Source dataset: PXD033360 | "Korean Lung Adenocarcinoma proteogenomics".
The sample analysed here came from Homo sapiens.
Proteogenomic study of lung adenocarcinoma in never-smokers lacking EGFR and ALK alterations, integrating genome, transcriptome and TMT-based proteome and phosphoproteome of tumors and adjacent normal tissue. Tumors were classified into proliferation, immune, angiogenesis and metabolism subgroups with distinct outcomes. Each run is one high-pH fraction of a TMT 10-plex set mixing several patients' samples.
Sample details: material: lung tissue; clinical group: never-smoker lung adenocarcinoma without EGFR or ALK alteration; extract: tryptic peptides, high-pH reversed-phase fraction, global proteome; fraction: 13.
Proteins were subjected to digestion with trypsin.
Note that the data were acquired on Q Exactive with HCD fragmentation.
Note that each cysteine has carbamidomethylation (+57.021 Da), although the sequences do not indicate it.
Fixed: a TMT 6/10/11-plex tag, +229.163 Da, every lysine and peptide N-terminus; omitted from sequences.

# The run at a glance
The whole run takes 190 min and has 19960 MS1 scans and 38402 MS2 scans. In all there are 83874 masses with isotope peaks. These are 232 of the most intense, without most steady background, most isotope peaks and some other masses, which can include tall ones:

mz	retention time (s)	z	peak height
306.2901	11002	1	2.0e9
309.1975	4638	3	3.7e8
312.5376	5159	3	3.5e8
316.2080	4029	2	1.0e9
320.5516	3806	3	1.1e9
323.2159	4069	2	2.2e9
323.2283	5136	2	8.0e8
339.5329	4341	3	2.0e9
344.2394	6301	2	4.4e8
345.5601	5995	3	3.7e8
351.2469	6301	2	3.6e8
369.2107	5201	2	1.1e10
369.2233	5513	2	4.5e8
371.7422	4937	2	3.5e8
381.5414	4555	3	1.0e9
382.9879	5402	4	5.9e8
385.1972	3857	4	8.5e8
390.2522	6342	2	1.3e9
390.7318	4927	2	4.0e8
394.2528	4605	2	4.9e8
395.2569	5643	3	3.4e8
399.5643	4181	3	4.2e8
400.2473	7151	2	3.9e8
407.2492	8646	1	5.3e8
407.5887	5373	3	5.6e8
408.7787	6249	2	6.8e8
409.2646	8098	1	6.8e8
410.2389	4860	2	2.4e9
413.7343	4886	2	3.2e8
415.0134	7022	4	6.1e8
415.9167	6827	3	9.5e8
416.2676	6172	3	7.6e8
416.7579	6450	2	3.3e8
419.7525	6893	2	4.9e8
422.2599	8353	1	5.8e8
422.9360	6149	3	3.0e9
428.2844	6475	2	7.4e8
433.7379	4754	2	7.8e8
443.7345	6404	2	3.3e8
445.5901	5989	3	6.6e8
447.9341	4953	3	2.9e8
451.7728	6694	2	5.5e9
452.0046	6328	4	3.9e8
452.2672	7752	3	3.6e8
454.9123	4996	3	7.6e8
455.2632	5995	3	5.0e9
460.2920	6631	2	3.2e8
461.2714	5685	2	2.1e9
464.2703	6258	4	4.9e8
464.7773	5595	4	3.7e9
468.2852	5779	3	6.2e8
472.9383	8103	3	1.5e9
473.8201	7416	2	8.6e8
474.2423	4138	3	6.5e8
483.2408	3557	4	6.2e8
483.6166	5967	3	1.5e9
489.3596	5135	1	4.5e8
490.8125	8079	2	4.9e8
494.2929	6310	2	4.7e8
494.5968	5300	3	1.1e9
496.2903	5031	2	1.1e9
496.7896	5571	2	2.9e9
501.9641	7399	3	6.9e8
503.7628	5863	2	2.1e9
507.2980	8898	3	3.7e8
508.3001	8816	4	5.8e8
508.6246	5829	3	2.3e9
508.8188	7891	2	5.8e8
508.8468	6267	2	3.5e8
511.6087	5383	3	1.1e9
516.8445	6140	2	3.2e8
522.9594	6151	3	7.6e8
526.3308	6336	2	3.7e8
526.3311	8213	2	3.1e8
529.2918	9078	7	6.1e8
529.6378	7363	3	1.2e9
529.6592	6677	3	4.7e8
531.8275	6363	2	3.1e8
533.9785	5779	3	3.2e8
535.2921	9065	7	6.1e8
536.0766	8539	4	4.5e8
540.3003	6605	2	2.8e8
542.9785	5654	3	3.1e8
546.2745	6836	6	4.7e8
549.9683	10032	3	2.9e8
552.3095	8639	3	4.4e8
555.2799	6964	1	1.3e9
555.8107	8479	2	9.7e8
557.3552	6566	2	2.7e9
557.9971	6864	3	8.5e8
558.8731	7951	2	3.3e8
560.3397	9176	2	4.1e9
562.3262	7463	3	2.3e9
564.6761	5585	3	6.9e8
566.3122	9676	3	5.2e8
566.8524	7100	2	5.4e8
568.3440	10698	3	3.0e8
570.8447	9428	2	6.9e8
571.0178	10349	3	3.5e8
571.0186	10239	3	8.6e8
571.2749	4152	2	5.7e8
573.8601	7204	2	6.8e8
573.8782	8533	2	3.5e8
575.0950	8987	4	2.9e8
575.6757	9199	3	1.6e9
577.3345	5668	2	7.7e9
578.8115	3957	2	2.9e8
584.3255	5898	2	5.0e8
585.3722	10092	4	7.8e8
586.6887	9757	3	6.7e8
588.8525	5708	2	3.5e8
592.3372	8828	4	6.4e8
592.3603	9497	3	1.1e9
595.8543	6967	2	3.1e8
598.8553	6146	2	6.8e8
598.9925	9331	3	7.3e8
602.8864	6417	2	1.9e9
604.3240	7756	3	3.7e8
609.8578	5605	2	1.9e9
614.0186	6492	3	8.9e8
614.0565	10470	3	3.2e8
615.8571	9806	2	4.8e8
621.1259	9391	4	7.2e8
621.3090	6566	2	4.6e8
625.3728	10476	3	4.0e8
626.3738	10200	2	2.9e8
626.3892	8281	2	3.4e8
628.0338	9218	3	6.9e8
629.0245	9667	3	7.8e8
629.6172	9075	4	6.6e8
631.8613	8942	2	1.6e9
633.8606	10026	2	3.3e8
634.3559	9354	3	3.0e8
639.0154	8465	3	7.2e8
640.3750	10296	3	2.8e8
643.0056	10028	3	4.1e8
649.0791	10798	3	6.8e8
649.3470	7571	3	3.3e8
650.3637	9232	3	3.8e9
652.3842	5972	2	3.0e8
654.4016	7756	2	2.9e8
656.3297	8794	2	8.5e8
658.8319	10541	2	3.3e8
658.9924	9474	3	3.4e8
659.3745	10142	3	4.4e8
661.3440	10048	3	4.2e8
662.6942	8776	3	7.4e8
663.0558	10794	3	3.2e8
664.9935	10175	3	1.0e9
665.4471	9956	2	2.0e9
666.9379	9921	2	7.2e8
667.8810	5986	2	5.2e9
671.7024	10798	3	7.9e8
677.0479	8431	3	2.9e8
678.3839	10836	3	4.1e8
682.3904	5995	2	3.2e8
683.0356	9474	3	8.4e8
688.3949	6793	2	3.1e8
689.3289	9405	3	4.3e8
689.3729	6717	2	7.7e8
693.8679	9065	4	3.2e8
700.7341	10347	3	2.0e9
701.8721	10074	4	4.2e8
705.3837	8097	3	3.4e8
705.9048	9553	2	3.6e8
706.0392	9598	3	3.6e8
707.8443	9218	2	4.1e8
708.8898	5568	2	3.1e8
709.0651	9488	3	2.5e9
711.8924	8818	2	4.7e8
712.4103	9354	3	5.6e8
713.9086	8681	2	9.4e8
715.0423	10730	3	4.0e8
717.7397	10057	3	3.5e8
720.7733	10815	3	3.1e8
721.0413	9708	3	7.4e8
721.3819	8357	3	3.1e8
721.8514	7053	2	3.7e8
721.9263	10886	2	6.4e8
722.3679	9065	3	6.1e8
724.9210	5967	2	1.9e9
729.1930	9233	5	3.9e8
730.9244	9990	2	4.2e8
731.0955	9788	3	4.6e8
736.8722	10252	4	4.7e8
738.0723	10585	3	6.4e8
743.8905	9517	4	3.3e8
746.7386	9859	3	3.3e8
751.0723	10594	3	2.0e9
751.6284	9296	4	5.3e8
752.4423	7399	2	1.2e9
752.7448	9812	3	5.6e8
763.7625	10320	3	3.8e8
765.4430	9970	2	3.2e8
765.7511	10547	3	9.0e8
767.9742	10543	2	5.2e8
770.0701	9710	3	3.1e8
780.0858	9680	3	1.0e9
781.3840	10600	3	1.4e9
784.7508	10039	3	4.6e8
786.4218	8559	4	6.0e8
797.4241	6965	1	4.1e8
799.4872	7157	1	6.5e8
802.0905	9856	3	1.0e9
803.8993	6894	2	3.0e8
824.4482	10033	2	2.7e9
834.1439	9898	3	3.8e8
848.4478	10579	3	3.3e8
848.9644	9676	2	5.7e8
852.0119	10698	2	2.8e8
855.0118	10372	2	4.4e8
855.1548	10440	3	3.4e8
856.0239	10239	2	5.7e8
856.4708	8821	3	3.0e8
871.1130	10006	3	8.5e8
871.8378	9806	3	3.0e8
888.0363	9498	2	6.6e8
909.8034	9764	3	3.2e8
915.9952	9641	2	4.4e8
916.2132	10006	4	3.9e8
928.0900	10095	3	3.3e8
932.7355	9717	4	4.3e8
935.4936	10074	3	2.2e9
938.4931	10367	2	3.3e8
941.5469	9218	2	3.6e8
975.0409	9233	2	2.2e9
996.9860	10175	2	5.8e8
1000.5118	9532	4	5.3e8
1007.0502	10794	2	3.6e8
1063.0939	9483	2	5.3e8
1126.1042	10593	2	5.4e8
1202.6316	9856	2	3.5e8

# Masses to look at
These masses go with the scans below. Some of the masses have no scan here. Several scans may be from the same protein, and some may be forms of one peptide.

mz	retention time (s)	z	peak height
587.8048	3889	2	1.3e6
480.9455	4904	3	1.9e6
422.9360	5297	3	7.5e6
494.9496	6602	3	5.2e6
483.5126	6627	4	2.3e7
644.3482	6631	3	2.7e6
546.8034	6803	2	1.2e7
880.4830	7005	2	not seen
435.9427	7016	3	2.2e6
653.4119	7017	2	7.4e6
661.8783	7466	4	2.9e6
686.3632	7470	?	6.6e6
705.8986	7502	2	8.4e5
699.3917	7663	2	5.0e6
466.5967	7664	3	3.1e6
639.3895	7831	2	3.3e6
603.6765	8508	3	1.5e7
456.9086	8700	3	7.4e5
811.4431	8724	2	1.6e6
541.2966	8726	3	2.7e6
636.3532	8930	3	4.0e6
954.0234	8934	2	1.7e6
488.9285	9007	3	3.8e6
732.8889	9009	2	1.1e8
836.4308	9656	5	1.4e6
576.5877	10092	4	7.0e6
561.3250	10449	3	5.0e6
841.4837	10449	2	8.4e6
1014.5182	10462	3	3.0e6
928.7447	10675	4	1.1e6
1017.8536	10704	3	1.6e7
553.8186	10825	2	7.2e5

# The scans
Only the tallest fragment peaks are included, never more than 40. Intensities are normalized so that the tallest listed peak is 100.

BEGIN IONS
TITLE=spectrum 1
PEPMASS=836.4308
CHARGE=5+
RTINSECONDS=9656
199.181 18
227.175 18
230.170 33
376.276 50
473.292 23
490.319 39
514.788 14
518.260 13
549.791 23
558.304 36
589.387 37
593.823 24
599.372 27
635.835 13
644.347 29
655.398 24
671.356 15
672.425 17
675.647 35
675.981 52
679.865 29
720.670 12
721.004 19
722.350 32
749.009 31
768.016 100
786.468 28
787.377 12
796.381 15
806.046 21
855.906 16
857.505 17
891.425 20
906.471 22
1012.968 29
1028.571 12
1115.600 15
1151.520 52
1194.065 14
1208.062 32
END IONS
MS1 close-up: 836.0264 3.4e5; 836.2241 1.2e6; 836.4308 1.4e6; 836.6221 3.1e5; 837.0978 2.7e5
Best match: CQFGLAQECLHHAQDYGGLLLLATASGNANM[Oxidation]VNK selected as M+2
Est. probability: 0.80
Alternatives: something else, probability 0.20
Protein: Coatomer subunit beta' (COPB2, P35606), if the peptide is right
Fragment matches: 199.181 -> internal LL-CO, 227.175 -> internal LL, 230.170 -> cleaved tag, 376.276 -> y1, 473.292 -> y2-NH3, 490.319 -> y2, 518.260 -> b2, 589.387 -> y3, 672.425 -> y4-CH4SO, 675.647 -> b15+++, 675.981 -> b15+++ iso1, 722.350 -> b4, 749.009 -> b17+++, 768.016 -> b18+++, 786.468 -> y5-CH4SO, 787.377 -> b11++, 855.906 -> b12++, 857.505 -> y6-CH4SO, 891.425 -> b13++, 906.471 -> b6, 1012.968 -> b15++, 1028.571 -> y8-CH4SO, 1115.600 -> y9-CH4SO, 1151.520 -> b18++, 1208.062 -> b19++

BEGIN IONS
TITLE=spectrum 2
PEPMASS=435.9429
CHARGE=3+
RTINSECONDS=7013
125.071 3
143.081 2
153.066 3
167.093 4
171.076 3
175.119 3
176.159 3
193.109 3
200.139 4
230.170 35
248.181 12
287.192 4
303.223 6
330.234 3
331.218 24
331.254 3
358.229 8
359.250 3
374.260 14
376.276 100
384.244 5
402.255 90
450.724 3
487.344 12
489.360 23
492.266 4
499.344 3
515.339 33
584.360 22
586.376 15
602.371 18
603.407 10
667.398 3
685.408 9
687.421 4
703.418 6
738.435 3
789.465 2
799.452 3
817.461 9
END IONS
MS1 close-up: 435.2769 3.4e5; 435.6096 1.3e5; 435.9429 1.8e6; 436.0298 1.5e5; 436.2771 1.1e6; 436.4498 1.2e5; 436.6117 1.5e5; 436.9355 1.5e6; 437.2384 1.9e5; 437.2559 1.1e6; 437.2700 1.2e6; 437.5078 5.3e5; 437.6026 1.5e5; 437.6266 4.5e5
Best match: TAISTNIK
Est. probability: 0.99
Protein: 5-oxoprolinase (OPLAH, O14841)
Fragment matches: 230.170 -> cleaved tag, 303.223 -> a1, 331.218 -> b1, 359.250 -> y1-NH3, 374.260 -> a2, 376.276 -> y1, 384.244 -> b2-H2O, 402.255 -> b2, 487.344 -> a3, 489.360 -> y2, 515.339 -> b3, 584.360 -> b4-H2O, 586.376 -> y3-NH3, 602.371 -> b4, 603.407 -> y3, 685.408 -> b5-H2O, 687.421 -> y4-NH3, 703.418 -> b5, 789.465 -> a6, 799.452 -> b6-H2O, 817.461 -> b6

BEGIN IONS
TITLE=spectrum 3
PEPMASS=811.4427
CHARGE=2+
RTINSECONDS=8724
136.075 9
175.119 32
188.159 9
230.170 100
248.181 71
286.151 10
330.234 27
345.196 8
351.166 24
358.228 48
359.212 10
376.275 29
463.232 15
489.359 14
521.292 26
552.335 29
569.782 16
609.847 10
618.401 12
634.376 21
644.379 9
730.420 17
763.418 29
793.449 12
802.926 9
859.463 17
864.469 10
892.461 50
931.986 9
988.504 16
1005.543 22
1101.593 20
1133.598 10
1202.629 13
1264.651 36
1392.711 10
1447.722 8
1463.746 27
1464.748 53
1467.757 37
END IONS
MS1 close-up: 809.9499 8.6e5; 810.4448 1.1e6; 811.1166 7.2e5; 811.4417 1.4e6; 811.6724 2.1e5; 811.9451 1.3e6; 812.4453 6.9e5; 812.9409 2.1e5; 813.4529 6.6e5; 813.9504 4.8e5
Best match: QYLEELQSVQR
Est. probability: 0.99
Protein: Myosin phosphatase Rho-interacting protein (MPRIP, Q6WCQ1)
Fragment matches: 136.075 -> imm Y, 175.119 -> y1, 230.170 -> cleaved tag, 286.151 -> y2-NH3, 330.234 -> a1, 358.228 -> b1, 521.292 -> b2, 634.376 -> b3, 730.420 -> y6, 763.418 -> b4, 802.926 -> precursor-NH3++, 859.463 -> y7, 864.469 -> a5, 892.461 -> b5, 988.504 -> y8, 1005.543 -> b6, 1101.593 -> y9, 1133.598 -> b7, 1202.629 -> b8-H2O, 1264.651 -> y10

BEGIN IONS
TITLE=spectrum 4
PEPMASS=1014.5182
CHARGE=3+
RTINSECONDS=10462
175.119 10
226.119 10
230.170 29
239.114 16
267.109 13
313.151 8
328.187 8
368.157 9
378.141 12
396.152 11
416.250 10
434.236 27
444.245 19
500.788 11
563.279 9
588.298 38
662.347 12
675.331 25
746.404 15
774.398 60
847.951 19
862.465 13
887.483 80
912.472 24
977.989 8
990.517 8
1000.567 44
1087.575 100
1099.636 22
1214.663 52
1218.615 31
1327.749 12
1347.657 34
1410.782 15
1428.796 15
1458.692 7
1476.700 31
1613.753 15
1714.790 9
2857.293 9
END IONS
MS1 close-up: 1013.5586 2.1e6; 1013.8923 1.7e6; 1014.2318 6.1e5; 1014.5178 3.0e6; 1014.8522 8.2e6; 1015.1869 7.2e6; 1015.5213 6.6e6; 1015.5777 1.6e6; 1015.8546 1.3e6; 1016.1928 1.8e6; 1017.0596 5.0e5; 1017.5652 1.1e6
Best match: WGDSVLLVDLTHEEMPQSIVEATSR
Est. probability: 0.99
Protein: Large ribosomal subunit protein uL4m (MRPL4, Q9BYD3)
Fragment matches: 175.119 -> y1, 226.119 -> internal PQ, 230.170 -> cleaved tag, 239.114 -> internal TH, 267.109 -> internal HE, 313.151 -> internal PQS, 328.187 -> internal LVD, 368.157 -> internal THE, 378.141 -> internal HEE-H2O, 396.152 -> internal HEE, 416.250 -> b1, 434.236 -> y4, 563.279 -> y5, 588.298 -> b3, 662.347 -> y6, 675.331 -> b4, 746.404 -> a5, 774.398 -> b5, 847.951 -> b13++, 862.465 -> y8, 887.483 -> b6, 912.472 -> b14++, 977.989 -> b15++, 990.517 -> y9, 1000.567 -> b7, 1087.575 -> y10, 1099.636 -> b8, 1214.663 -> b9, 1218.615 -> y11, 1327.749 -> b10, 1347.657 -> y12, 1410.782 -> b11-H2O, 1428.796 -> b11, 1458.692 -> y13-H2O, 1476.700 -> y13, 1613.753 -> y14

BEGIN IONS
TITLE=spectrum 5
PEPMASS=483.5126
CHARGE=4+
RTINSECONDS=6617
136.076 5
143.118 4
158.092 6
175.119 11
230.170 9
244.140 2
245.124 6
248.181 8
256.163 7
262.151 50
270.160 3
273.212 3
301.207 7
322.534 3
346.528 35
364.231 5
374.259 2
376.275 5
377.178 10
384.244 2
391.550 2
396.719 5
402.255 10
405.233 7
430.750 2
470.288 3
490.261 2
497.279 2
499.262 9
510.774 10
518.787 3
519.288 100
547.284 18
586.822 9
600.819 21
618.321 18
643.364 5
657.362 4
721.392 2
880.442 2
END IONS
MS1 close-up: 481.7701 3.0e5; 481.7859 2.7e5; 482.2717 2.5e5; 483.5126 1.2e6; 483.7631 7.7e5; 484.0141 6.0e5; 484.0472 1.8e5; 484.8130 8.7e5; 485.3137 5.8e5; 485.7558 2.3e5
Best match: ATHGGRIDYIAGLDSR
Est. probability: 0.99
Protein: Adenine phosphoribosyltransferase (APRT, P07741)
Fragment matches: 136.076 -> imm Y, 158.092 -> y1-NH3, 175.119 -> y1, 230.170 -> cleaved tag, 244.140 -> y2-H2O, 245.124 -> y2-NH3, 262.151 -> y2, 270.160 -> b3++, 273.212 -> a1, 301.207 -> b1, 346.528 -> b8+++, 374.259 -> a2, 377.178 -> y3, 384.244 -> b2-H2O, 396.719 -> b6-NH3++, 402.255 -> b2, 405.233 -> b6++, 490.261 -> y4, 510.774 -> b8-NH3++, 519.288 -> b8++, 547.284 -> y5, 600.819 -> b9++, 618.321 -> y6, 657.362 -> b10++, 721.392 -> b12++

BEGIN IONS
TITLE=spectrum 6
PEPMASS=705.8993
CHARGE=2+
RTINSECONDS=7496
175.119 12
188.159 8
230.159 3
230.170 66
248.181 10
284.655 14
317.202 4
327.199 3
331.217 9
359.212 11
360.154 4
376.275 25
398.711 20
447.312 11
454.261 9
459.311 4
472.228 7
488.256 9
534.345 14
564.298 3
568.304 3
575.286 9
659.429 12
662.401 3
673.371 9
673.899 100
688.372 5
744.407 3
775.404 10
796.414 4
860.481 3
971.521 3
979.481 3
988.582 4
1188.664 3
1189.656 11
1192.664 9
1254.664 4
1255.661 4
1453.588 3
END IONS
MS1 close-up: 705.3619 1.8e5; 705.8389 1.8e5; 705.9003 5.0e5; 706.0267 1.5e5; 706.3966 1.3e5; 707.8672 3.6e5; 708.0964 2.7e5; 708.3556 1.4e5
Best match: EESISLM[Oxidation]K
Est. probability: 0.99
Protein: Structural maintenance of chromosomes protein 3 (SMC3, Q9UQE7)
Fragment matches: 230.170 -> cleaved tag, 331.217 -> a1, 359.212 -> b1, 376.275 -> y1, 459.311 -> y2-CH4SO, 488.256 -> b2, 575.286 -> b3, 659.429 -> y4-CH4SO, 673.899 -> precursor-CH4SO++, 688.372 -> b4, 775.404 -> b5, 971.521 -> b7-CH4SO, 988.582 -> y7-CH4SO

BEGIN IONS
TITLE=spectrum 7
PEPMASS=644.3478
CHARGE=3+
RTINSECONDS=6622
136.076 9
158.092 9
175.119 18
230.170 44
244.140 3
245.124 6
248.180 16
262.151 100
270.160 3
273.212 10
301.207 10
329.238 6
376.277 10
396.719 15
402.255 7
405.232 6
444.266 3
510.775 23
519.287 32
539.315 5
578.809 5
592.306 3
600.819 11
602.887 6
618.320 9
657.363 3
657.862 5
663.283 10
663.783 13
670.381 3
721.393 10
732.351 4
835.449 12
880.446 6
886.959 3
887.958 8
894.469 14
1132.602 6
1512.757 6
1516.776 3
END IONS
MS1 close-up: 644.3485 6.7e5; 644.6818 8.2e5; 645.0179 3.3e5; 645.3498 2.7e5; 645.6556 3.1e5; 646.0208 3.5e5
The same neutral mass as scan 5, in a different charge state and at about the same time. The peaks in common include scan 5's b6++, b8++, b9++, b10++, b12++, y1, y2 and y6.
Best match: ATHGGRIDYIAGLDSR
Est. probability: 0.99
Protein: Adenine phosphoribosyltransferase (APRT, P07741)
Fragment matches: 136.076 -> imm Y, 158.092 -> y1-NH3, 175.119 -> y1, 230.170 -> cleaved tag, 244.140 -> y2-H2O, 245.124 -> y2-NH3, 262.151 -> y2, 270.160 -> b3++, 273.212 -> a1, 301.207 -> b1, 396.719 -> b6-NH3++, 402.255 -> b2, 405.232 -> b6++, 510.775 -> b8-NH3++, 519.287 -> b8++, 539.315 -> b3, 592.306 -> b9-NH3++, 600.819 -> b9++, 618.320 -> y6, 657.363 -> b10++, 721.393 -> b12++, 835.449 -> b14++, 894.469 -> y8, 1512.757 -> y14-NH3

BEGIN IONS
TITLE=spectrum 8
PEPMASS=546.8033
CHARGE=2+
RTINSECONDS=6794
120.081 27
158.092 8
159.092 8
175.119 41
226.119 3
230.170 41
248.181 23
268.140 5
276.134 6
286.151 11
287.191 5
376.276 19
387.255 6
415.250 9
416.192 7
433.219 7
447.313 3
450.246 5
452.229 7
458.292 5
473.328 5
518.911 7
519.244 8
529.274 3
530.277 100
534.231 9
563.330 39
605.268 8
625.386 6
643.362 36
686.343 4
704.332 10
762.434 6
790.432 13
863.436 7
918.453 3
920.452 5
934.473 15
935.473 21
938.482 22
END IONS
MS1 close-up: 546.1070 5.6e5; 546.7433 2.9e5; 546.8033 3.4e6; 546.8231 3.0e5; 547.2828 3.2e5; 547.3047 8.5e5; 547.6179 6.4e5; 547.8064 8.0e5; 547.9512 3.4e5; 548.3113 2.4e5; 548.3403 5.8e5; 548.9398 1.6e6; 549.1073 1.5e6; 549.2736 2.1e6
Best match: GQDIFQR
Est. probability: 0.99
Protein: DnaJ homolog subfamily C member 13 (DNAJC13, O75165)
Fragment matches: 120.081 -> imm F, 158.092 -> y1-NH3, 175.119 -> y1, 230.170 -> cleaved tag, 276.134 -> internal FQ, 286.151 -> y2-NH3, 287.191 -> b1, 387.255 -> a2, 415.250 -> b2, 433.219 -> y3-NH3, 450.246 -> y3, 530.277 -> b3, 563.330 -> y4, 643.362 -> b4, 762.434 -> a5, 790.432 -> b5

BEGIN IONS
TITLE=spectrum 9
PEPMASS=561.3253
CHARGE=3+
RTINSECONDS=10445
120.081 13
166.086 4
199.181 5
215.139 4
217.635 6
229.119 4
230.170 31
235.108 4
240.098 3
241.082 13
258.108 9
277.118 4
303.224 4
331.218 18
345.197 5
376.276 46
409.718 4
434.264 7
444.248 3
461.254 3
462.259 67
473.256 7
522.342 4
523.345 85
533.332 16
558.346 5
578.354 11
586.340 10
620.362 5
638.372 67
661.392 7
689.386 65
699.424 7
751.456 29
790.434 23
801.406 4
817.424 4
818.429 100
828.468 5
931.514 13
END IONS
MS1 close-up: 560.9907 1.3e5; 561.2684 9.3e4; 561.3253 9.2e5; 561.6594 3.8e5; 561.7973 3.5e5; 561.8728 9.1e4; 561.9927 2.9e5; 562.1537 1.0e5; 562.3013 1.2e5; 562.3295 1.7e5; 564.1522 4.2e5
Best match: TMVQELLDFK
Est. probability: 0.99
Protein: Cullin-4B (CUL4B, Q13620)
Fragment matches: 120.081 -> imm F, 229.119 -> internal LD, 230.170 -> cleaved tag, 240.098 -> internal QE-H2O, 258.108 -> internal QE, 303.224 -> a1, 331.218 -> b1, 376.276 -> y1, 434.264 -> a2, 444.248 -> b2-H2O, 462.259 -> b2, 523.345 -> y2, 533.332 -> a3, 620.362 -> y3-H2O, 638.372 -> y3, 661.392 -> a4, 689.386 -> b4, 751.456 -> y4, 790.434 -> a5, 801.406 -> b5-NH3, 818.429 -> b5, 931.514 -> b6

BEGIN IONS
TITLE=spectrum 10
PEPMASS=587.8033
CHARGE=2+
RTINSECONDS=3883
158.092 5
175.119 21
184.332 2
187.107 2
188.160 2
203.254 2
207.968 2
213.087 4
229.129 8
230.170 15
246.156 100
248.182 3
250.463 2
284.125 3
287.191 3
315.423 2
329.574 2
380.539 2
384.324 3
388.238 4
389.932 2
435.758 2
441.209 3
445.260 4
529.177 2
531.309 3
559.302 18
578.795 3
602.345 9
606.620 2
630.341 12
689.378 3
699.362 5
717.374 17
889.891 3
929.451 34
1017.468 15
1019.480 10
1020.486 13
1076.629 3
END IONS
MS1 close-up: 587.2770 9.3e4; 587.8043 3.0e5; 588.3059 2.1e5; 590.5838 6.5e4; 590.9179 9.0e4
Best match: GTGNASPDAR
Est. probability: 0.98
Protein: Protein unc-13 homolog B (UNC13B, O14795)
Fragment matches: 158.092 -> y1-NH3, 175.119 -> y1, 213.087 -> internal PD, 229.129 -> y2-NH3, 230.170 -> cleaved tag, 246.156 -> y2, 284.125 -> internal PDA, 287.191 -> b1, 388.238 -> b2, 441.209 -> y4-NH3, 445.260 -> b3, 531.309 -> a4, 559.302 -> b4, 578.795 -> precursor-H2O++, 602.345 -> a5, 630.341 -> b5, 689.378 -> a6, 699.362 -> b6-H2O, 717.374 -> b6, 929.451 -> b8

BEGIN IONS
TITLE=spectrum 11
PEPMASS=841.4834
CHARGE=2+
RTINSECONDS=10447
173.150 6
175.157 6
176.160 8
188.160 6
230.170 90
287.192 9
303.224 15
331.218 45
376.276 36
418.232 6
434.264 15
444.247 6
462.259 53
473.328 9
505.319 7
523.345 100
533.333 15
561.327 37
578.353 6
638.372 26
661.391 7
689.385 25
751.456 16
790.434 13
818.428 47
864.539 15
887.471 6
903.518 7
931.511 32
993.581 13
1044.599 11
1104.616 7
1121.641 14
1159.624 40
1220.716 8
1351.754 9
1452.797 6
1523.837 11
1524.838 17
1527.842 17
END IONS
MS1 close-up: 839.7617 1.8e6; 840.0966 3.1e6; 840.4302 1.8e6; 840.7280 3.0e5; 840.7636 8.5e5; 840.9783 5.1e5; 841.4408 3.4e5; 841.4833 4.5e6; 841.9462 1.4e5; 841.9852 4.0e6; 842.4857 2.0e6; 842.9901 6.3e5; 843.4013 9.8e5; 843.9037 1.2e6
Same neutral mass as scan 9, at another charge and at about the same time. Shared peaks include scan 9's b2, b4, b5, b6, y1, y2, y3 and y4.
Best match: TMVQELLDFK
Est. probability: 0.99
Protein: Cullin-4B (CUL4B, Q13620)
Fragment matches: 230.170 -> cleaved tag, 303.224 -> a1, 331.218 -> b1, 376.276 -> y1, 434.264 -> a2, 444.247 -> b2-H2O, 462.259 -> b2, 523.345 -> y2, 533.333 -> a3, 561.327 -> b3, 638.372 -> y3, 661.391 -> a4, 689.385 -> b4, 751.456 -> y4, 790.434 -> a5, 818.428 -> b5, 864.539 -> y5, 903.518 -> a6, 931.511 -> b6, 993.581 -> y6, 1044.599 -> b7, 1104.616 -> y7-NH3, 1121.641 -> y7, 1159.624 -> b8, 1220.716 -> y8, 1351.754 -> y9

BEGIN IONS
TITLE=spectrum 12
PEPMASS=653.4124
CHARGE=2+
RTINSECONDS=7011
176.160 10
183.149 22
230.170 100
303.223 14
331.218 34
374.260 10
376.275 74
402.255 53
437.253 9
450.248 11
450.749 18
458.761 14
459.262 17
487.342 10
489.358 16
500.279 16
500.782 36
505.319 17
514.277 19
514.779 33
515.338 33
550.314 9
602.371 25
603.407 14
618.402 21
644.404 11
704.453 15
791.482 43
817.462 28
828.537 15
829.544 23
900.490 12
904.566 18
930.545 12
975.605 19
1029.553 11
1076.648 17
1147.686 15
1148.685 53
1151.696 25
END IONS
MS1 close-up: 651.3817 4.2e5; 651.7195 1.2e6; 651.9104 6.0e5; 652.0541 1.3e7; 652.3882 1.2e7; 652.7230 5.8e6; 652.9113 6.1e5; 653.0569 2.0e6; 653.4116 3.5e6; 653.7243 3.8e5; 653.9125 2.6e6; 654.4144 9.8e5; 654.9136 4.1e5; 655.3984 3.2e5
Same neutral mass as scan 2, at another charge and at about the same time. Shared peaks include scan 2's b1, b2, b3, b4, b6, y1, y2 and y3.
Best match: TAISTNIK
Est. probability: 0.99
Protein: 5-oxoprolinase (OPLAH, O14841)
Fragment matches: 230.170 -> cleaved tag, 303.223 -> a1, 331.218 -> b1, 374.260 -> a2, 376.275 -> y1, 402.255 -> b2, 487.342 -> a3, 489.358 -> y2, 515.338 -> b3, 602.371 -> b4, 603.407 -> y3, 644.404 -> precursor-H2O++, 704.453 -> y4, 791.482 -> y5, 817.462 -> b6, 904.566 -> y6, 930.545 -> b7, 975.605 -> y7

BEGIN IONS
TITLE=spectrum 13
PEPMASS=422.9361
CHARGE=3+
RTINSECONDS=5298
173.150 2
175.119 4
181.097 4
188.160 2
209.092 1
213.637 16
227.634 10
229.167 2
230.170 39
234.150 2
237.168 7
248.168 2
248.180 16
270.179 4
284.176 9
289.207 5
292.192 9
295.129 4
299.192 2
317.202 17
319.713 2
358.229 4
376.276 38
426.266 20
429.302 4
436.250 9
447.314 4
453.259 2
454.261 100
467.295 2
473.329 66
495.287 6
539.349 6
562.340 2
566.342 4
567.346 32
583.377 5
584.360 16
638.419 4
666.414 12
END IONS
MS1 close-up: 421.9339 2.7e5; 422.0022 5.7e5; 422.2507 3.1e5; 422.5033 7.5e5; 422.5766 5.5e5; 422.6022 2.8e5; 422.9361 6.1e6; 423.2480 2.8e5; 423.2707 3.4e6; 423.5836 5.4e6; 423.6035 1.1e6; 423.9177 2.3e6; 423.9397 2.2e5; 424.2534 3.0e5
Best match: SHLVQPK
Est. probability: 0.99
Protein: Golgin subfamily A member 4 (GOLGA4, Q13439)
Fragment matches: 227.634 -> b2++, 230.170 -> cleaved tag, 237.168 -> y2++, 284.176 -> b3++, 289.207 -> a1, 317.202 -> b1, 376.276 -> y1, 426.266 -> a2, 436.250 -> b2-H2O, 454.261 -> b2, 467.295 -> y6-NH3++, 473.329 -> y2, 539.349 -> a3, 567.346 -> b3, 583.377 -> y3-H2O, 584.360 -> y3-NH3, 638.419 -> a4, 666.414 -> b4

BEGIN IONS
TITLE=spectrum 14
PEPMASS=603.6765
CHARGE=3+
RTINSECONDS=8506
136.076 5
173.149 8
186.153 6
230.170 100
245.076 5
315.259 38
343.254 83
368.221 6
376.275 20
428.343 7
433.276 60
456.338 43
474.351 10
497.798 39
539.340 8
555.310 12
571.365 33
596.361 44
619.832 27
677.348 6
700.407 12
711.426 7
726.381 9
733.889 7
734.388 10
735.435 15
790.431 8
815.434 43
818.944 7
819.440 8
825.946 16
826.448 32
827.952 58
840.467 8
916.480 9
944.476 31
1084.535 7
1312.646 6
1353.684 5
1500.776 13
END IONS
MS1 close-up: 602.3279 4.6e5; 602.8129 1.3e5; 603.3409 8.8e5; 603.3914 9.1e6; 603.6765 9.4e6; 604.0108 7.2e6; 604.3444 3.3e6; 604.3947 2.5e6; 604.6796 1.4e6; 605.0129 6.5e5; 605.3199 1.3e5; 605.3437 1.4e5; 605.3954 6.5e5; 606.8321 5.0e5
Best match: LLDEDEIRGYK
Est. probability: 0.99
Protein: 17S U2 SnRNP complex component HTATSF1 (HTATSF1, O43719)
Fragment matches: 136.076 -> imm Y, 230.170 -> cleaved tag, 245.076 -> internal DE, 315.259 -> a1, 343.254 -> b1, 368.221 -> y4-NH3++, 376.275 -> y1, 428.343 -> a2, 433.276 -> y5++, 456.338 -> b2, 497.798 -> y6++, 539.340 -> y2, 555.310 -> y7++, 571.365 -> b3, 596.361 -> y3, 619.832 -> y8++, 677.348 -> y9++, 700.407 -> b4, 733.889 -> y10++, 734.388 -> y10++ iso1, 735.435 -> y4-NH3, 815.434 -> b5, 916.480 -> a6, 944.476 -> b6, 1353.684 -> y9

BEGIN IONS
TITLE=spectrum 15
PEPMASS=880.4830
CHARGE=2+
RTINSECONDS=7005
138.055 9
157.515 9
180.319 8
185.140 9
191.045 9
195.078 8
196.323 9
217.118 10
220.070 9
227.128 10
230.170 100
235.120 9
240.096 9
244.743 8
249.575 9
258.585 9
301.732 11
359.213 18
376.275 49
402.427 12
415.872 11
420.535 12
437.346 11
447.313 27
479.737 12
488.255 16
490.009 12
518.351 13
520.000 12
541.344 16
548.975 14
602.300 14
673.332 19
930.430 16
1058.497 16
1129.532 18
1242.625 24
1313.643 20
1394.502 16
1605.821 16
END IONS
Best match: EENAEQQALAAK
Est. probability: 0.99
Protein: Structural maintenance of chromosomes protein 3 (SMC3, Q9UQE7)
Fragment matches: 230.170 -> cleaved tag, 359.213 -> b1, 376.275 -> y1, 447.313 -> y2, 488.255 -> b2, 518.351 -> y3, 602.300 -> b3, 673.332 -> b4, 930.430 -> b6, 1058.497 -> b7, 1129.532 -> b8, 1242.625 -> b9, 1313.643 -> b10

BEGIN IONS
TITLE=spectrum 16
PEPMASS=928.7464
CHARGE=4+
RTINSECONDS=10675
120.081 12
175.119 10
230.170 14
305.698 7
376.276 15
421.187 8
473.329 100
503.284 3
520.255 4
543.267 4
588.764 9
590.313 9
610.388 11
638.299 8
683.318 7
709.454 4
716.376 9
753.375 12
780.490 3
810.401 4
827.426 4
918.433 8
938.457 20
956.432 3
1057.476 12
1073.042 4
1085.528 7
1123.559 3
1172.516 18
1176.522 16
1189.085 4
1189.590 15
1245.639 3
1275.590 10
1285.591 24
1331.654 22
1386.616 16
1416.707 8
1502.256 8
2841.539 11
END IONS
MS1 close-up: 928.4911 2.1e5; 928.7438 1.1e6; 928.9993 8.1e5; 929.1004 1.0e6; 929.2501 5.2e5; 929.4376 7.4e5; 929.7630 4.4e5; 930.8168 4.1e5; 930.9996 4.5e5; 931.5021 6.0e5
Best match: VQGSDSDEEVVVATTRIETMLGDVAVAVHPK selected as M+1
Est. probability: 0.99
Protein: Valine--tRNA ligase (VARS1, P26640)
Fragment matches: 230.170 -> cleaved tag, 305.698 -> y3++, 376.276 -> y1, 473.329 -> y2, 610.388 -> y3, 709.454 -> y4, 716.376 -> b5, 780.490 -> y5, 918.433 -> b7, 1073.042 -> b18++, 1123.559 -> b19++, 1176.522 -> b9, 1189.085 -> b20++, 1189.590 -> b20++ iso1, 1245.639 -> b21++, 1275.590 -> b10, 1331.654 -> b23++, 1416.707 -> b25++

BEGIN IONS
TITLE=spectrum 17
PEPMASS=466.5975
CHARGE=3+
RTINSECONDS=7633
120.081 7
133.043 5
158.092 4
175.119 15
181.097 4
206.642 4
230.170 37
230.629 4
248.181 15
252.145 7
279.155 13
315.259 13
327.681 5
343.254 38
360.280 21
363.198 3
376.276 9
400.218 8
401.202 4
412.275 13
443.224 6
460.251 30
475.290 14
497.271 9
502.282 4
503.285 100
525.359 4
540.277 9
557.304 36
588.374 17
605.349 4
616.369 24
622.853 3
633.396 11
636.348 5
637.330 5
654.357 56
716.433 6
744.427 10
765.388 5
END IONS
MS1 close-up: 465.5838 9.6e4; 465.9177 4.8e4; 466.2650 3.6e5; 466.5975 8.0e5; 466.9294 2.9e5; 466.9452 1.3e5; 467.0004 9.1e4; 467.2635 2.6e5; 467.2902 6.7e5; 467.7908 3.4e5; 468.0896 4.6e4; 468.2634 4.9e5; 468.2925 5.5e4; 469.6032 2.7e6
Best match: ICLQPPPTSR
Est. probability: 0.99
Protein: Valine--tRNA ligase (VARS1, P26640)
Fragment matches: 133.043 -> imm C(cam), 158.092 -> y1-NH3, 175.119 -> y1, 230.170 -> cleaved tag, 230.629 -> y4++, 279.155 -> y5++, 315.259 -> a1, 327.681 -> y6++, 343.254 -> b1, 363.198 -> y3, 443.224 -> y4-NH3, 460.251 -> y4, 475.290 -> a2, 503.285 -> b2, 540.277 -> y5-NH3, 557.304 -> y5, 588.374 -> a3, 616.369 -> b3, 636.348 -> y6-H2O, 637.330 -> y6-NH3, 654.357 -> y6, 716.433 -> a4, 744.427 -> b4, 765.388 -> y7-NH3

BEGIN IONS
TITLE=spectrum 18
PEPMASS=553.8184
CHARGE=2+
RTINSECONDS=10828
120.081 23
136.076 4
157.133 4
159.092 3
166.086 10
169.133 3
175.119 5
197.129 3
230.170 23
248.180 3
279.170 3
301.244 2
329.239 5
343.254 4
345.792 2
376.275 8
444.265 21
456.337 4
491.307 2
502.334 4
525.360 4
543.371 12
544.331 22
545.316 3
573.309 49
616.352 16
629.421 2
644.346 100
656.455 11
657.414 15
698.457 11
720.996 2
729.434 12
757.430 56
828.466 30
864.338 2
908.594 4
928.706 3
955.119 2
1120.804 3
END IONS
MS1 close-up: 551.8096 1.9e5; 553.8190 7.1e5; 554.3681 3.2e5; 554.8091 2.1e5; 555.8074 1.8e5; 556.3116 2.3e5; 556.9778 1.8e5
Best match: VDEAIALF
Est. probability: 0.99
Protein: Valine--tRNA ligase (VARS1, P26640)
Fragment matches: 120.081 -> imm F, 166.086 -> y1, 230.170 -> cleaved tag, 279.170 -> y2, 301.244 -> a1, 329.239 -> b1, 444.265 -> b2, 573.309 -> b3, 616.352 -> a4, 644.346 -> b4, 729.434 -> a5, 757.430 -> b5, 828.466 -> b6

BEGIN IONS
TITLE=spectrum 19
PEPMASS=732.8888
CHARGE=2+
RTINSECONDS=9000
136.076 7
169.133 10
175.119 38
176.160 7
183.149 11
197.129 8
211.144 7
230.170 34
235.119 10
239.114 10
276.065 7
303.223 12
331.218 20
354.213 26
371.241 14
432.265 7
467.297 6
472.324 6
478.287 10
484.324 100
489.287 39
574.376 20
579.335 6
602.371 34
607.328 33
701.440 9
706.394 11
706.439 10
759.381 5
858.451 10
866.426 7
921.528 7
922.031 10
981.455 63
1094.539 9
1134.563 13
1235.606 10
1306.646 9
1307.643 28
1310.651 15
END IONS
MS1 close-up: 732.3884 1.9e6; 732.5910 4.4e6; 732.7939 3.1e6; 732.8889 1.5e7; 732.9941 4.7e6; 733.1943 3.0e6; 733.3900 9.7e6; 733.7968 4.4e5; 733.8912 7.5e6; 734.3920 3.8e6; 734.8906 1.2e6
Best match: TFEVCDLPVR
Est. probability: 0.99
Protein: Coatomer subunit beta' (COPB2, P35606)
Fragment matches: 169.133 -> internal PV-CO, 175.119 -> y1, 183.149 -> internal LP-CO, 197.129 -> internal PV, 211.144 -> internal LP, 230.170 -> cleaved tag, 276.065 -> internal CD, 303.223 -> a1, 331.218 -> b1, 354.213 -> y3-NH3, 371.241 -> y3, 467.297 -> y4-NH3, 478.287 -> b2, 484.324 -> y4, 579.335 -> a3, 607.328 -> b3, 706.394 -> b4, 759.381 -> y6, 858.451 -> y7, 866.426 -> b5, 981.455 -> b6, 1094.539 -> b7, 1134.563 -> y9

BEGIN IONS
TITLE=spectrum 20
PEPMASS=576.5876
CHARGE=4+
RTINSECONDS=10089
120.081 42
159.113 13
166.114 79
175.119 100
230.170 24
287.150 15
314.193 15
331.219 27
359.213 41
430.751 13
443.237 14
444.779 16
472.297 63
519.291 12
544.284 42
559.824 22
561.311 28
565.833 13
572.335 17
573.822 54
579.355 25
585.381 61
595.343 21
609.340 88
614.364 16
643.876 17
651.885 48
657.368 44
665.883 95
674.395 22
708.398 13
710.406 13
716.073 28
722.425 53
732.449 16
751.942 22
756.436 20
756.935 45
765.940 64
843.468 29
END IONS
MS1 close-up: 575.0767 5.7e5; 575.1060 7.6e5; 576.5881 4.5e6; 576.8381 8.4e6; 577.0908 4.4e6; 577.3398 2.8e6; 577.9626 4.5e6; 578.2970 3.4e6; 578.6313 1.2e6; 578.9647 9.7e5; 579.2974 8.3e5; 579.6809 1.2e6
Best match: ELLFREEALLSVLTERR
Est. probability: 0.99
Protein: 5-oxoprolinase (OPLAH, O14841)
Fragment matches: 120.081 -> imm F, 166.114 -> y2++, 175.119 -> y1, 230.170 -> cleaved tag, 314.193 -> y2-NH3, 331.219 -> y2, 359.213 -> b1, 430.751 -> y7++, 443.237 -> y3-NH3, 444.779 -> b5++, 472.297 -> b2, 544.284 -> y4-NH3, 561.311 -> y4, 572.335 -> precursor-NH3++++, 573.822 -> b7++, 579.355 -> y10++, 585.381 -> b3, 609.340 -> b8++, 643.876 -> y11++, 657.368 -> y5-NH3, 665.883 -> b9++, 674.395 -> y5, 708.398 -> y12++, 710.406 -> b16+++, 722.425 -> b10++, 732.449 -> b4, 756.436 -> y6-NH3, 756.935 -> b11-H2O++, 765.940 -> b11++, 843.468 -> y7-NH3

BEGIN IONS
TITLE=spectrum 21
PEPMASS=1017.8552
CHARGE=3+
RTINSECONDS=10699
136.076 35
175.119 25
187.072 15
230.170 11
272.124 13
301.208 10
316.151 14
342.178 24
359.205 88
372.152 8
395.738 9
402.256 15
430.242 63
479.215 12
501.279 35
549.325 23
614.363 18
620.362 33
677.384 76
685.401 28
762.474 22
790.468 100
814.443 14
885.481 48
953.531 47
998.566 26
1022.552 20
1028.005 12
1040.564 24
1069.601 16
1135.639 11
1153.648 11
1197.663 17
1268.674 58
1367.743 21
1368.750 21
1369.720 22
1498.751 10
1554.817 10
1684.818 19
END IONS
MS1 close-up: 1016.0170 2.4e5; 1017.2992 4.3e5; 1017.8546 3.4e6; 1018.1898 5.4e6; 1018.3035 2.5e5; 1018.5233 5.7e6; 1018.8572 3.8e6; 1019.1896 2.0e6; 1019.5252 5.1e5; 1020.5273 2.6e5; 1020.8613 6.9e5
Best match: ATFAGLYSLDVGEEGDQAIAEALAAPSR
Est. probability: 0.99
Protein: Glutathione synthetase (GSS, P48637)
Fragment matches: 136.076 -> imm Y, 175.119 -> y1, 187.072 -> internal GE, 230.170 -> cleaved tag, 272.124 -> internal DVG, 301.208 -> b1, 316.151 -> internal SLD, 342.178 -> y3-NH3, 359.205 -> y3, 372.152 -> internal GDQA, 402.256 -> b2, 430.242 -> y4, 479.215 -> internal YSLD, 501.279 -> y5, 549.325 -> b3, 614.363 -> y6, 620.362 -> b4, 677.384 -> b5, 685.401 -> y7, 762.474 -> a6, 790.468 -> b6, 814.443 -> y8, 885.481 -> y9, 953.531 -> b7, 998.566 -> y10, 1022.552 -> b8-H2O, 1040.564 -> b8, 1069.601 -> y11, 1135.639 -> b9-H2O, 1153.648 -> b9, 1197.663 -> y12, 1268.674 -> b10, 1367.743 -> b11, 1368.750 -> b11 iso1, 1369.720 -> y14, 1498.751 -> y15, 1684.818 -> y17

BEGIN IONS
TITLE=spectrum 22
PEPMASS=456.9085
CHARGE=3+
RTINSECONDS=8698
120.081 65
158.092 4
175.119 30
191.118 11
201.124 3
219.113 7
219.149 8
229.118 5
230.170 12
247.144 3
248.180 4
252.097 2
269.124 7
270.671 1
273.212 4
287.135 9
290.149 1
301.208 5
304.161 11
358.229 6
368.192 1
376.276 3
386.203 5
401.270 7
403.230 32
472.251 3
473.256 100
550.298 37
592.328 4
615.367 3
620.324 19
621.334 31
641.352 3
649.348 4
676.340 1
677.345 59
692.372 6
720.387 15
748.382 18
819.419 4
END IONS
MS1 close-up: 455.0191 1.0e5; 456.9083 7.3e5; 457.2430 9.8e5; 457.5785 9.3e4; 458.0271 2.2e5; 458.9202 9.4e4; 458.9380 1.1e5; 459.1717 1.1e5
Best match: AGDFGAAFVER
Est. probability: 0.99
Protein: 5-oxoprolinase (OPLAH, O14841)
Fragment matches: 120.081 -> imm F, 158.092 -> y1-NH3, 175.119 -> y1, 191.118 -> internal AF-CO, 201.124 -> internal VE-CO, 219.113 -> internal AF, 219.149 -> internal FV-CO, 229.118 -> internal VE, 230.170 -> cleaved tag, 247.144 -> internal FV, 273.212 -> a1, 287.135 -> y2-NH3, 290.149 -> internal AAF, 301.208 -> b1, 304.161 -> y2, 358.229 -> b2, 386.203 -> y3-NH3, 403.230 -> y3, 473.256 -> b3, 550.298 -> y4, 592.328 -> a4, 620.324 -> b4, 621.334 -> y5, 649.348 -> a5, 677.345 -> b5, 692.372 -> y6, 720.387 -> a6, 748.382 -> b6, 819.419 -> b7

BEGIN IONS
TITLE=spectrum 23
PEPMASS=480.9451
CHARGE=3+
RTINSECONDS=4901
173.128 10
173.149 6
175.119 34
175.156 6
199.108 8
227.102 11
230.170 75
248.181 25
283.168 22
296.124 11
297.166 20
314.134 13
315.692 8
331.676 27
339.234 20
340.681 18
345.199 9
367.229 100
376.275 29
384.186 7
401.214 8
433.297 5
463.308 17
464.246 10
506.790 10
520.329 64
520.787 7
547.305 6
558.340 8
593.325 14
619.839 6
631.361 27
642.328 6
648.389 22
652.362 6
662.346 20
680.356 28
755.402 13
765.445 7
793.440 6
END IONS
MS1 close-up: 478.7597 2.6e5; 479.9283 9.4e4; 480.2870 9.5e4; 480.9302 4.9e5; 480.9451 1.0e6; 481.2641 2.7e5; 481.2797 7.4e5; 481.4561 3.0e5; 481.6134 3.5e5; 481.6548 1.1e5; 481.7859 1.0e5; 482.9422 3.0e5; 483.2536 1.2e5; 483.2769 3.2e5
Best match: HPESIQGSK
Est. probability: 0.99
Protein: WASH complex subunit 2A (WASHC2A, Q641Q2) (or a close relative)
Fragment matches: 199.108 -> internal PE-CO, 227.102 -> internal PE, 230.170 -> cleaved tag, 296.124 -> internal PES-H2O, 297.166 -> b3++, 314.134 -> internal PES, 315.692 -> y4-H2O++, 331.676 -> b4-H2O++, 339.234 -> a1, 340.681 -> b4++, 367.229 -> b1, 376.275 -> y1, 463.308 -> y2, 520.329 -> y3, 593.325 -> b3, 631.361 -> y4-NH3, 648.389 -> y4, 652.362 -> a4, 662.346 -> b4-H2O, 680.356 -> b4, 765.445 -> a5, 793.440 -> b5

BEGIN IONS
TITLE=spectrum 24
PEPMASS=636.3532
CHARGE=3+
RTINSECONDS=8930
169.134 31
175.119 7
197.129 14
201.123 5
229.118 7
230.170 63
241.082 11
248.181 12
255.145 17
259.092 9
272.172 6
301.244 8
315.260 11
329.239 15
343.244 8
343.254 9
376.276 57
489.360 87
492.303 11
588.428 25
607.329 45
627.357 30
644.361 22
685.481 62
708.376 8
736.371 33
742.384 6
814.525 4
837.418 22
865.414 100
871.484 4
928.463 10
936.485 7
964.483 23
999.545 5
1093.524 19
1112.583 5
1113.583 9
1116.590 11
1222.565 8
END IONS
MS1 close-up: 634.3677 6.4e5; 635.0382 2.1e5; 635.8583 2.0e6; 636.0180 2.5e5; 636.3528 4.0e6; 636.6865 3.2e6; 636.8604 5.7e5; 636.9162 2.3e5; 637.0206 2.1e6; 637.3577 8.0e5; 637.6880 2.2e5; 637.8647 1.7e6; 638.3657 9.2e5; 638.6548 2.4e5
Best match: VYDEEVEEPVLK
Est. probability: 0.99
Protein: WASH complex subunit 2A (WASHC2A, Q641Q2) (or a close relative)
Fragment matches: 169.134 -> internal PV-CO, 197.129 -> internal PV, 201.123 -> internal EV-CO, 229.118 -> internal EV, 230.170 -> cleaved tag, 241.082 -> internal EE-H2O, 259.092 -> internal EE, 301.244 -> a1, 329.239 -> b1, 343.244 -> y4++, 376.276 -> y1, 489.360 -> y2, 492.303 -> b2, 588.428 -> y3, 607.329 -> b3, 685.481 -> y4, 708.376 -> y10++, 736.371 -> b4, 814.525 -> y5, 837.418 -> a5, 865.414 -> b5, 936.485 -> a6, 964.483 -> b6, 1093.524 -> b7, 1222.565 -> b8
Apparently also in the isolation window: LWDIGGQPR (2+, m/z 635.86): 175.119 -> y1, 272.172 -> y2, 627.357 -> y6, 644.361 -> b3, 742.384 -> y7, 871.484 -> b6, 928.463 -> y8, 999.545 -> b7

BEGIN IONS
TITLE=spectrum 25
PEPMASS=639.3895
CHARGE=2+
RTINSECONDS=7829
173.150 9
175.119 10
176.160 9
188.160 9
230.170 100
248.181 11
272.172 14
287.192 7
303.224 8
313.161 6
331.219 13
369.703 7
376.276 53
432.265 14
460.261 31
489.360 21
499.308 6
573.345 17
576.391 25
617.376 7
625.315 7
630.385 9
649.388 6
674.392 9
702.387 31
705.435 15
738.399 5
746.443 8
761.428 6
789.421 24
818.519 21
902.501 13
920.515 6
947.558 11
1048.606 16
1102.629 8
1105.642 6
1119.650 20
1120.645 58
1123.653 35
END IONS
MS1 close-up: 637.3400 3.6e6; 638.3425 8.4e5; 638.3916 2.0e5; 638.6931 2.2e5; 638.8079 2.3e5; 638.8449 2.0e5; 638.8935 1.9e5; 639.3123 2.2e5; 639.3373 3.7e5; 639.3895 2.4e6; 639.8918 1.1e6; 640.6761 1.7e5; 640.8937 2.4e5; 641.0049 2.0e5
Best match: TELESLK
Est. probability: 0.99
Protein: Golgin subfamily A member 4 (GOLGA4, Q13439)
Fragment matches: 230.170 -> cleaved tag, 303.224 -> a1, 331.219 -> b1, 376.276 -> y1, 432.265 -> a2, 460.261 -> b2, 489.360 -> y2, 573.345 -> b3, 576.391 -> y3, 630.385 -> precursor-H2O++, 674.392 -> a4, 702.387 -> b4, 705.435 -> y4, 761.428 -> a5, 789.421 -> b5, 818.519 -> y5, 902.501 -> b6, 947.558 -> y6

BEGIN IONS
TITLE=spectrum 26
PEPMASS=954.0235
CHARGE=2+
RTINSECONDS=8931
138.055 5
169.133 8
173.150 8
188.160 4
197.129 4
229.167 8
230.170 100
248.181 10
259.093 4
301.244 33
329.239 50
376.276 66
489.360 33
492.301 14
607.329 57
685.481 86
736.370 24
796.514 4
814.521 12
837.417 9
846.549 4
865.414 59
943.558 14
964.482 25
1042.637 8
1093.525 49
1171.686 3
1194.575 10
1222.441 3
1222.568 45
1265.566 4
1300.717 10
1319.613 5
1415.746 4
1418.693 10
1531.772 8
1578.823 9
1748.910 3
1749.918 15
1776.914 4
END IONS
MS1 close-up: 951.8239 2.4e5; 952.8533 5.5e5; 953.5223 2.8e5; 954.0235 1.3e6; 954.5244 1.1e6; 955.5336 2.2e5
Same neutral mass as scan 24, in a different charge state and at about the same time. The peaks in common include that scan's b5, b6, b7, b8, y1, y2, y4 and y5.
Best match: VYDEEVEEPVLK
Est. probability: 0.99
Protein: WASH complex subunit 2A (WASHC2A, Q641Q2) (or a close relative)
Fragment matches: 169.133 -> internal PV-CO, 197.129 -> internal PV, 230.170 -> cleaved tag, 259.093 -> internal EE, 301.244 -> a1, 329.239 -> b1, 376.276 -> y1, 489.360 -> y2, 492.301 -> b2, 607.329 -> b3, 685.481 -> y4, 736.370 -> b4, 796.514 -> y5-H2O, 814.521 -> y5, 837.417 -> a5, 865.414 -> b5, 943.558 -> y6, 964.482 -> b6, 1042.637 -> y7, 1093.525 -> b7, 1171.686 -> y8, 1194.575 -> a8, 1222.568 -> b8, 1300.717 -> y9, 1319.613 -> b9, 1415.746 -> y10, 1418.693 -> b10, 1531.772 -> b11, 1578.823 -> y11

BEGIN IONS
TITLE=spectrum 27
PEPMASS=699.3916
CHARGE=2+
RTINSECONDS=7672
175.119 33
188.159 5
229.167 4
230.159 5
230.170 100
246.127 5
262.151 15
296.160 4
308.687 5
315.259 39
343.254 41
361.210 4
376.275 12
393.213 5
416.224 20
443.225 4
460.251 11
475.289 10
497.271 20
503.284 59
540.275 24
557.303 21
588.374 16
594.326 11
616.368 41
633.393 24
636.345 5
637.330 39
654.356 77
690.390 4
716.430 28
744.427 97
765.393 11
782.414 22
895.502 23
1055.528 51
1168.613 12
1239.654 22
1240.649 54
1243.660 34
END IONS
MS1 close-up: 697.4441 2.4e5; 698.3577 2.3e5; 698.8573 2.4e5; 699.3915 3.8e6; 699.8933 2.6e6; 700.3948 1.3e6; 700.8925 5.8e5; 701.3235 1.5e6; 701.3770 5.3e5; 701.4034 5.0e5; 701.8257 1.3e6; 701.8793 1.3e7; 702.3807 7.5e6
Same neutral mass as scan 17, in a different charge state. Shared peaks include scan 17's b1, b2, b3, b4, y1, y4, y5 and y6.
Best match: ICLQPPPTSR
Est. probability: 0.99
Protein: Valine--tRNA ligase (VARS1, P26640)
Fragment matches: 175.119 -> y1, 230.170 -> cleaved tag, 262.151 -> y2, 296.160 -> internal PPT, 315.259 -> a1, 343.254 -> b1, 393.213 -> internal PPPT, 443.225 -> y4-NH3, 460.251 -> y4, 475.289 -> a2, 503.284 -> b2, 540.275 -> y5-NH3, 557.303 -> y5, 588.374 -> a3, 616.368 -> b3, 636.345 -> y6-H2O, 637.330 -> y6-NH3, 654.356 -> y6, 690.390 -> precursor-H2O++, 716.430 -> a4, 744.427 -> b4, 765.393 -> y7-NH3, 782.414 -> y7, 895.502 -> y8, 1055.528 -> y9

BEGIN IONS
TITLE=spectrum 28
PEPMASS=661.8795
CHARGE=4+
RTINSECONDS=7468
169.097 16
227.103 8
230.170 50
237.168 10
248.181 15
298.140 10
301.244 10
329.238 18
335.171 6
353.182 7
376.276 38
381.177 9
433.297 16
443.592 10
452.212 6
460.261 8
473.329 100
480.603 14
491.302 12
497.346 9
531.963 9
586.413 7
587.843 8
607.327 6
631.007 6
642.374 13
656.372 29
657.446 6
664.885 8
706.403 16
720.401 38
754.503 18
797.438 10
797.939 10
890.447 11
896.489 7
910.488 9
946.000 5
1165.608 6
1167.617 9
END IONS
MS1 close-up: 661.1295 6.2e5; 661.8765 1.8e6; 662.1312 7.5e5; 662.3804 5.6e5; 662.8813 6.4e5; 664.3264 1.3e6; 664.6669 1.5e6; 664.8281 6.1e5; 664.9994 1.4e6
Best match: LYSGARPLSHQPGPEAPALPK
Est. probability: 0.99
Protein: Valine--tRNA ligase (VARS1, P26640)
Fragment matches: 169.097 -> internal AP, 227.103 -> internal PE, 230.170 -> cleaved tag, 237.168 -> y2++, 298.140 -> internal PEA, 376.276 -> y1, 381.177 -> internal PGPE, 452.212 -> internal PGPEA, 473.329 -> y2, 480.603 -> b11+++, 531.963 -> b13+++, 586.413 -> y3, 587.843 -> b9++, 607.327 -> b15+++, 631.007 -> b16+++, 656.372 -> b10++, 657.446 -> y4, 720.401 -> b11++, 754.503 -> y5, 797.438 -> b13++, 797.939 -> b13++ iso1, 910.488 -> b15++, 946.000 -> b16++

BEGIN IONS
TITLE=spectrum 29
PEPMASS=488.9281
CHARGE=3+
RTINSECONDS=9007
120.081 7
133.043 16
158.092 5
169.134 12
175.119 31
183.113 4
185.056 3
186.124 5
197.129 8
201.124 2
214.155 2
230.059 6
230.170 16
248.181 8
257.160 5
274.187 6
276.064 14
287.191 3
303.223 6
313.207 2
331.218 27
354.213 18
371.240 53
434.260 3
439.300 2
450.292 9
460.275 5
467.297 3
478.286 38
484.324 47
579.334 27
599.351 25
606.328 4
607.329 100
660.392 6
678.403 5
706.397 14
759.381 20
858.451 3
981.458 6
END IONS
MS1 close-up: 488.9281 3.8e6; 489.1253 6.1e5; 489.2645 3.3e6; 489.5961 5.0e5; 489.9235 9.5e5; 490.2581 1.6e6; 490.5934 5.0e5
Same neutral mass as scan 19, in a different charge state and at about the same time. The peaks in common include that scan's b3, b4, b6, y1, y3, y4, y6 and y7.
Best match: TFEVCDLPVR
Est. probability: 0.99
Protein: Coatomer subunit beta' (COPB2, P35606)
Fragment matches: 120.081 -> imm F, 133.043 -> imm C(cam), 158.092 -> y1-NH3, 169.134 -> internal PV-CO, 175.119 -> y1, 186.124 -> y3++, 197.129 -> internal PV, 230.170 -> cleaved tag, 257.160 -> y2-NH3, 274.187 -> y2, 276.064 -> internal CD, 303.223 -> a1, 331.218 -> b1, 354.213 -> y3-NH3, 371.240 -> y3, 450.292 -> a2, 460.275 -> b2-H2O, 467.297 -> y4-NH3, 478.286 -> b2, 484.324 -> y4, 579.334 -> a3, 599.351 -> y5, 607.329 -> b3, 678.403 -> a4, 706.397 -> b4, 759.381 -> y6, 858.451 -> y7, 981.458 -> b6

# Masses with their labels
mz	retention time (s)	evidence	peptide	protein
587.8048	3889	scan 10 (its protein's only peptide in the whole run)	GTGNASPDAR	UNC13B (rests on one peptide)
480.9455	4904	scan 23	HPESIQGSK	WASHC2A (or a close relative)
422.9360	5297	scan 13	SHLVQPK	GOLGA4
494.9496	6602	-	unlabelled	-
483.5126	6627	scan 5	ATHGGRIDYIAGLDSR	APRT
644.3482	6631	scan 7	ATHGGRIDYIAGLDSR	APRT
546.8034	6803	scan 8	GQDIFQR	DNAJC13
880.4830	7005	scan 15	EENAEQQALAAK	SMC3
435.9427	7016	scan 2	TAISTNIK	OPLAH
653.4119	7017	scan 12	TAISTNIK	OPLAH
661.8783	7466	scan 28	LYSGARPLSHQPGPEAPALPK	VARS1
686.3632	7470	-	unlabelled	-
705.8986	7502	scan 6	EESISLM[Oxidation]K	SMC3
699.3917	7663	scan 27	ICLQPPPTSR	VARS1
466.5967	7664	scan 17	ICLQPPPTSR	VARS1
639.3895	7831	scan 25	TELESLK	GOLGA4
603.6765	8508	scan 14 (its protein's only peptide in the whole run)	LLDEDEIRGYK	HTATSF1 (rests on one peptide)
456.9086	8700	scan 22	AGDFGAAFVER	OPLAH
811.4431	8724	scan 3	QYLEELQSVQR	MPRIP
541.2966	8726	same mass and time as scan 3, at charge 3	QYLEELQSVQR	MPRIP
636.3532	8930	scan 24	VYDEEVEEPVLK	WASHC2A (or a close relative)
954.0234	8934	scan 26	VYDEEVEEPVLK	WASHC2A (or a close relative)
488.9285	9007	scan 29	TFEVCDLPVR	COPB2
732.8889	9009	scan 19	TFEVCDLPVR	COPB2
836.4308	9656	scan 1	CQFGLAQECLHHAQDYGGLLLLATASGNANM[Oxidation]VNK selected as M+2 (uncertain)	COPB2, if the peptide is right
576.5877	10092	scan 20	ELLFREEALLSVLTERR	OPLAH
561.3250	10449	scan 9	TMVQELLDFK	CUL4B
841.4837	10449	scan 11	TMVQELLDFK	CUL4B
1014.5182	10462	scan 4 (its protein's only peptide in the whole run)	WGDSVLLVDLTHEEMPQSIVEATSR	MRPL4 (rests on one peptide)
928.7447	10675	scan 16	VQGSDSDEEVVVATTRIETMLGDVAVAVHPK selected as M+1	VARS1
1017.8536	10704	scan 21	ATFAGLYSLDVGEEGDQAIAEALAAPSR	GSS
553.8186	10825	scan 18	VDEAIALF	VARS1

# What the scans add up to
- Scans 2, 12, 20 and 22: 3 peptides of 5-oxoprolinase (OPLAH, O14841). These scans cover residues 605-615, 759-766 and 1183-1199 of its 1288 residues.
- Scans 6 and 15: 2 peptides of Structural maintenance of chromosomes protein 3 (SMC3, Q9UQE7). These scans cover residues 173-180 and 475-486 of its 1217 residues.
- Scans 13 and 25: 2 peptides of Golgin subfamily A member 4 (GOLGA4, Q13439). These scans cover residues 614-620 and 1910-1916 of its 2230 residues.
- Scans 16, 17, 18, 27 and 28: 4 peptides of Valine--tRNA ligase (VARS1, P26640). These scans cover residues 40-49, 209-229, 522-552 and 1253-1260 of its 1264 residues.
- Scans 23, 24 and 26: 2 peptides of WASH complex subunit 2A (WASHC2A, Q641Q2). These scans cover residues 99-110 and 918-926 of its 1341 residues. Each could also come from a close relative.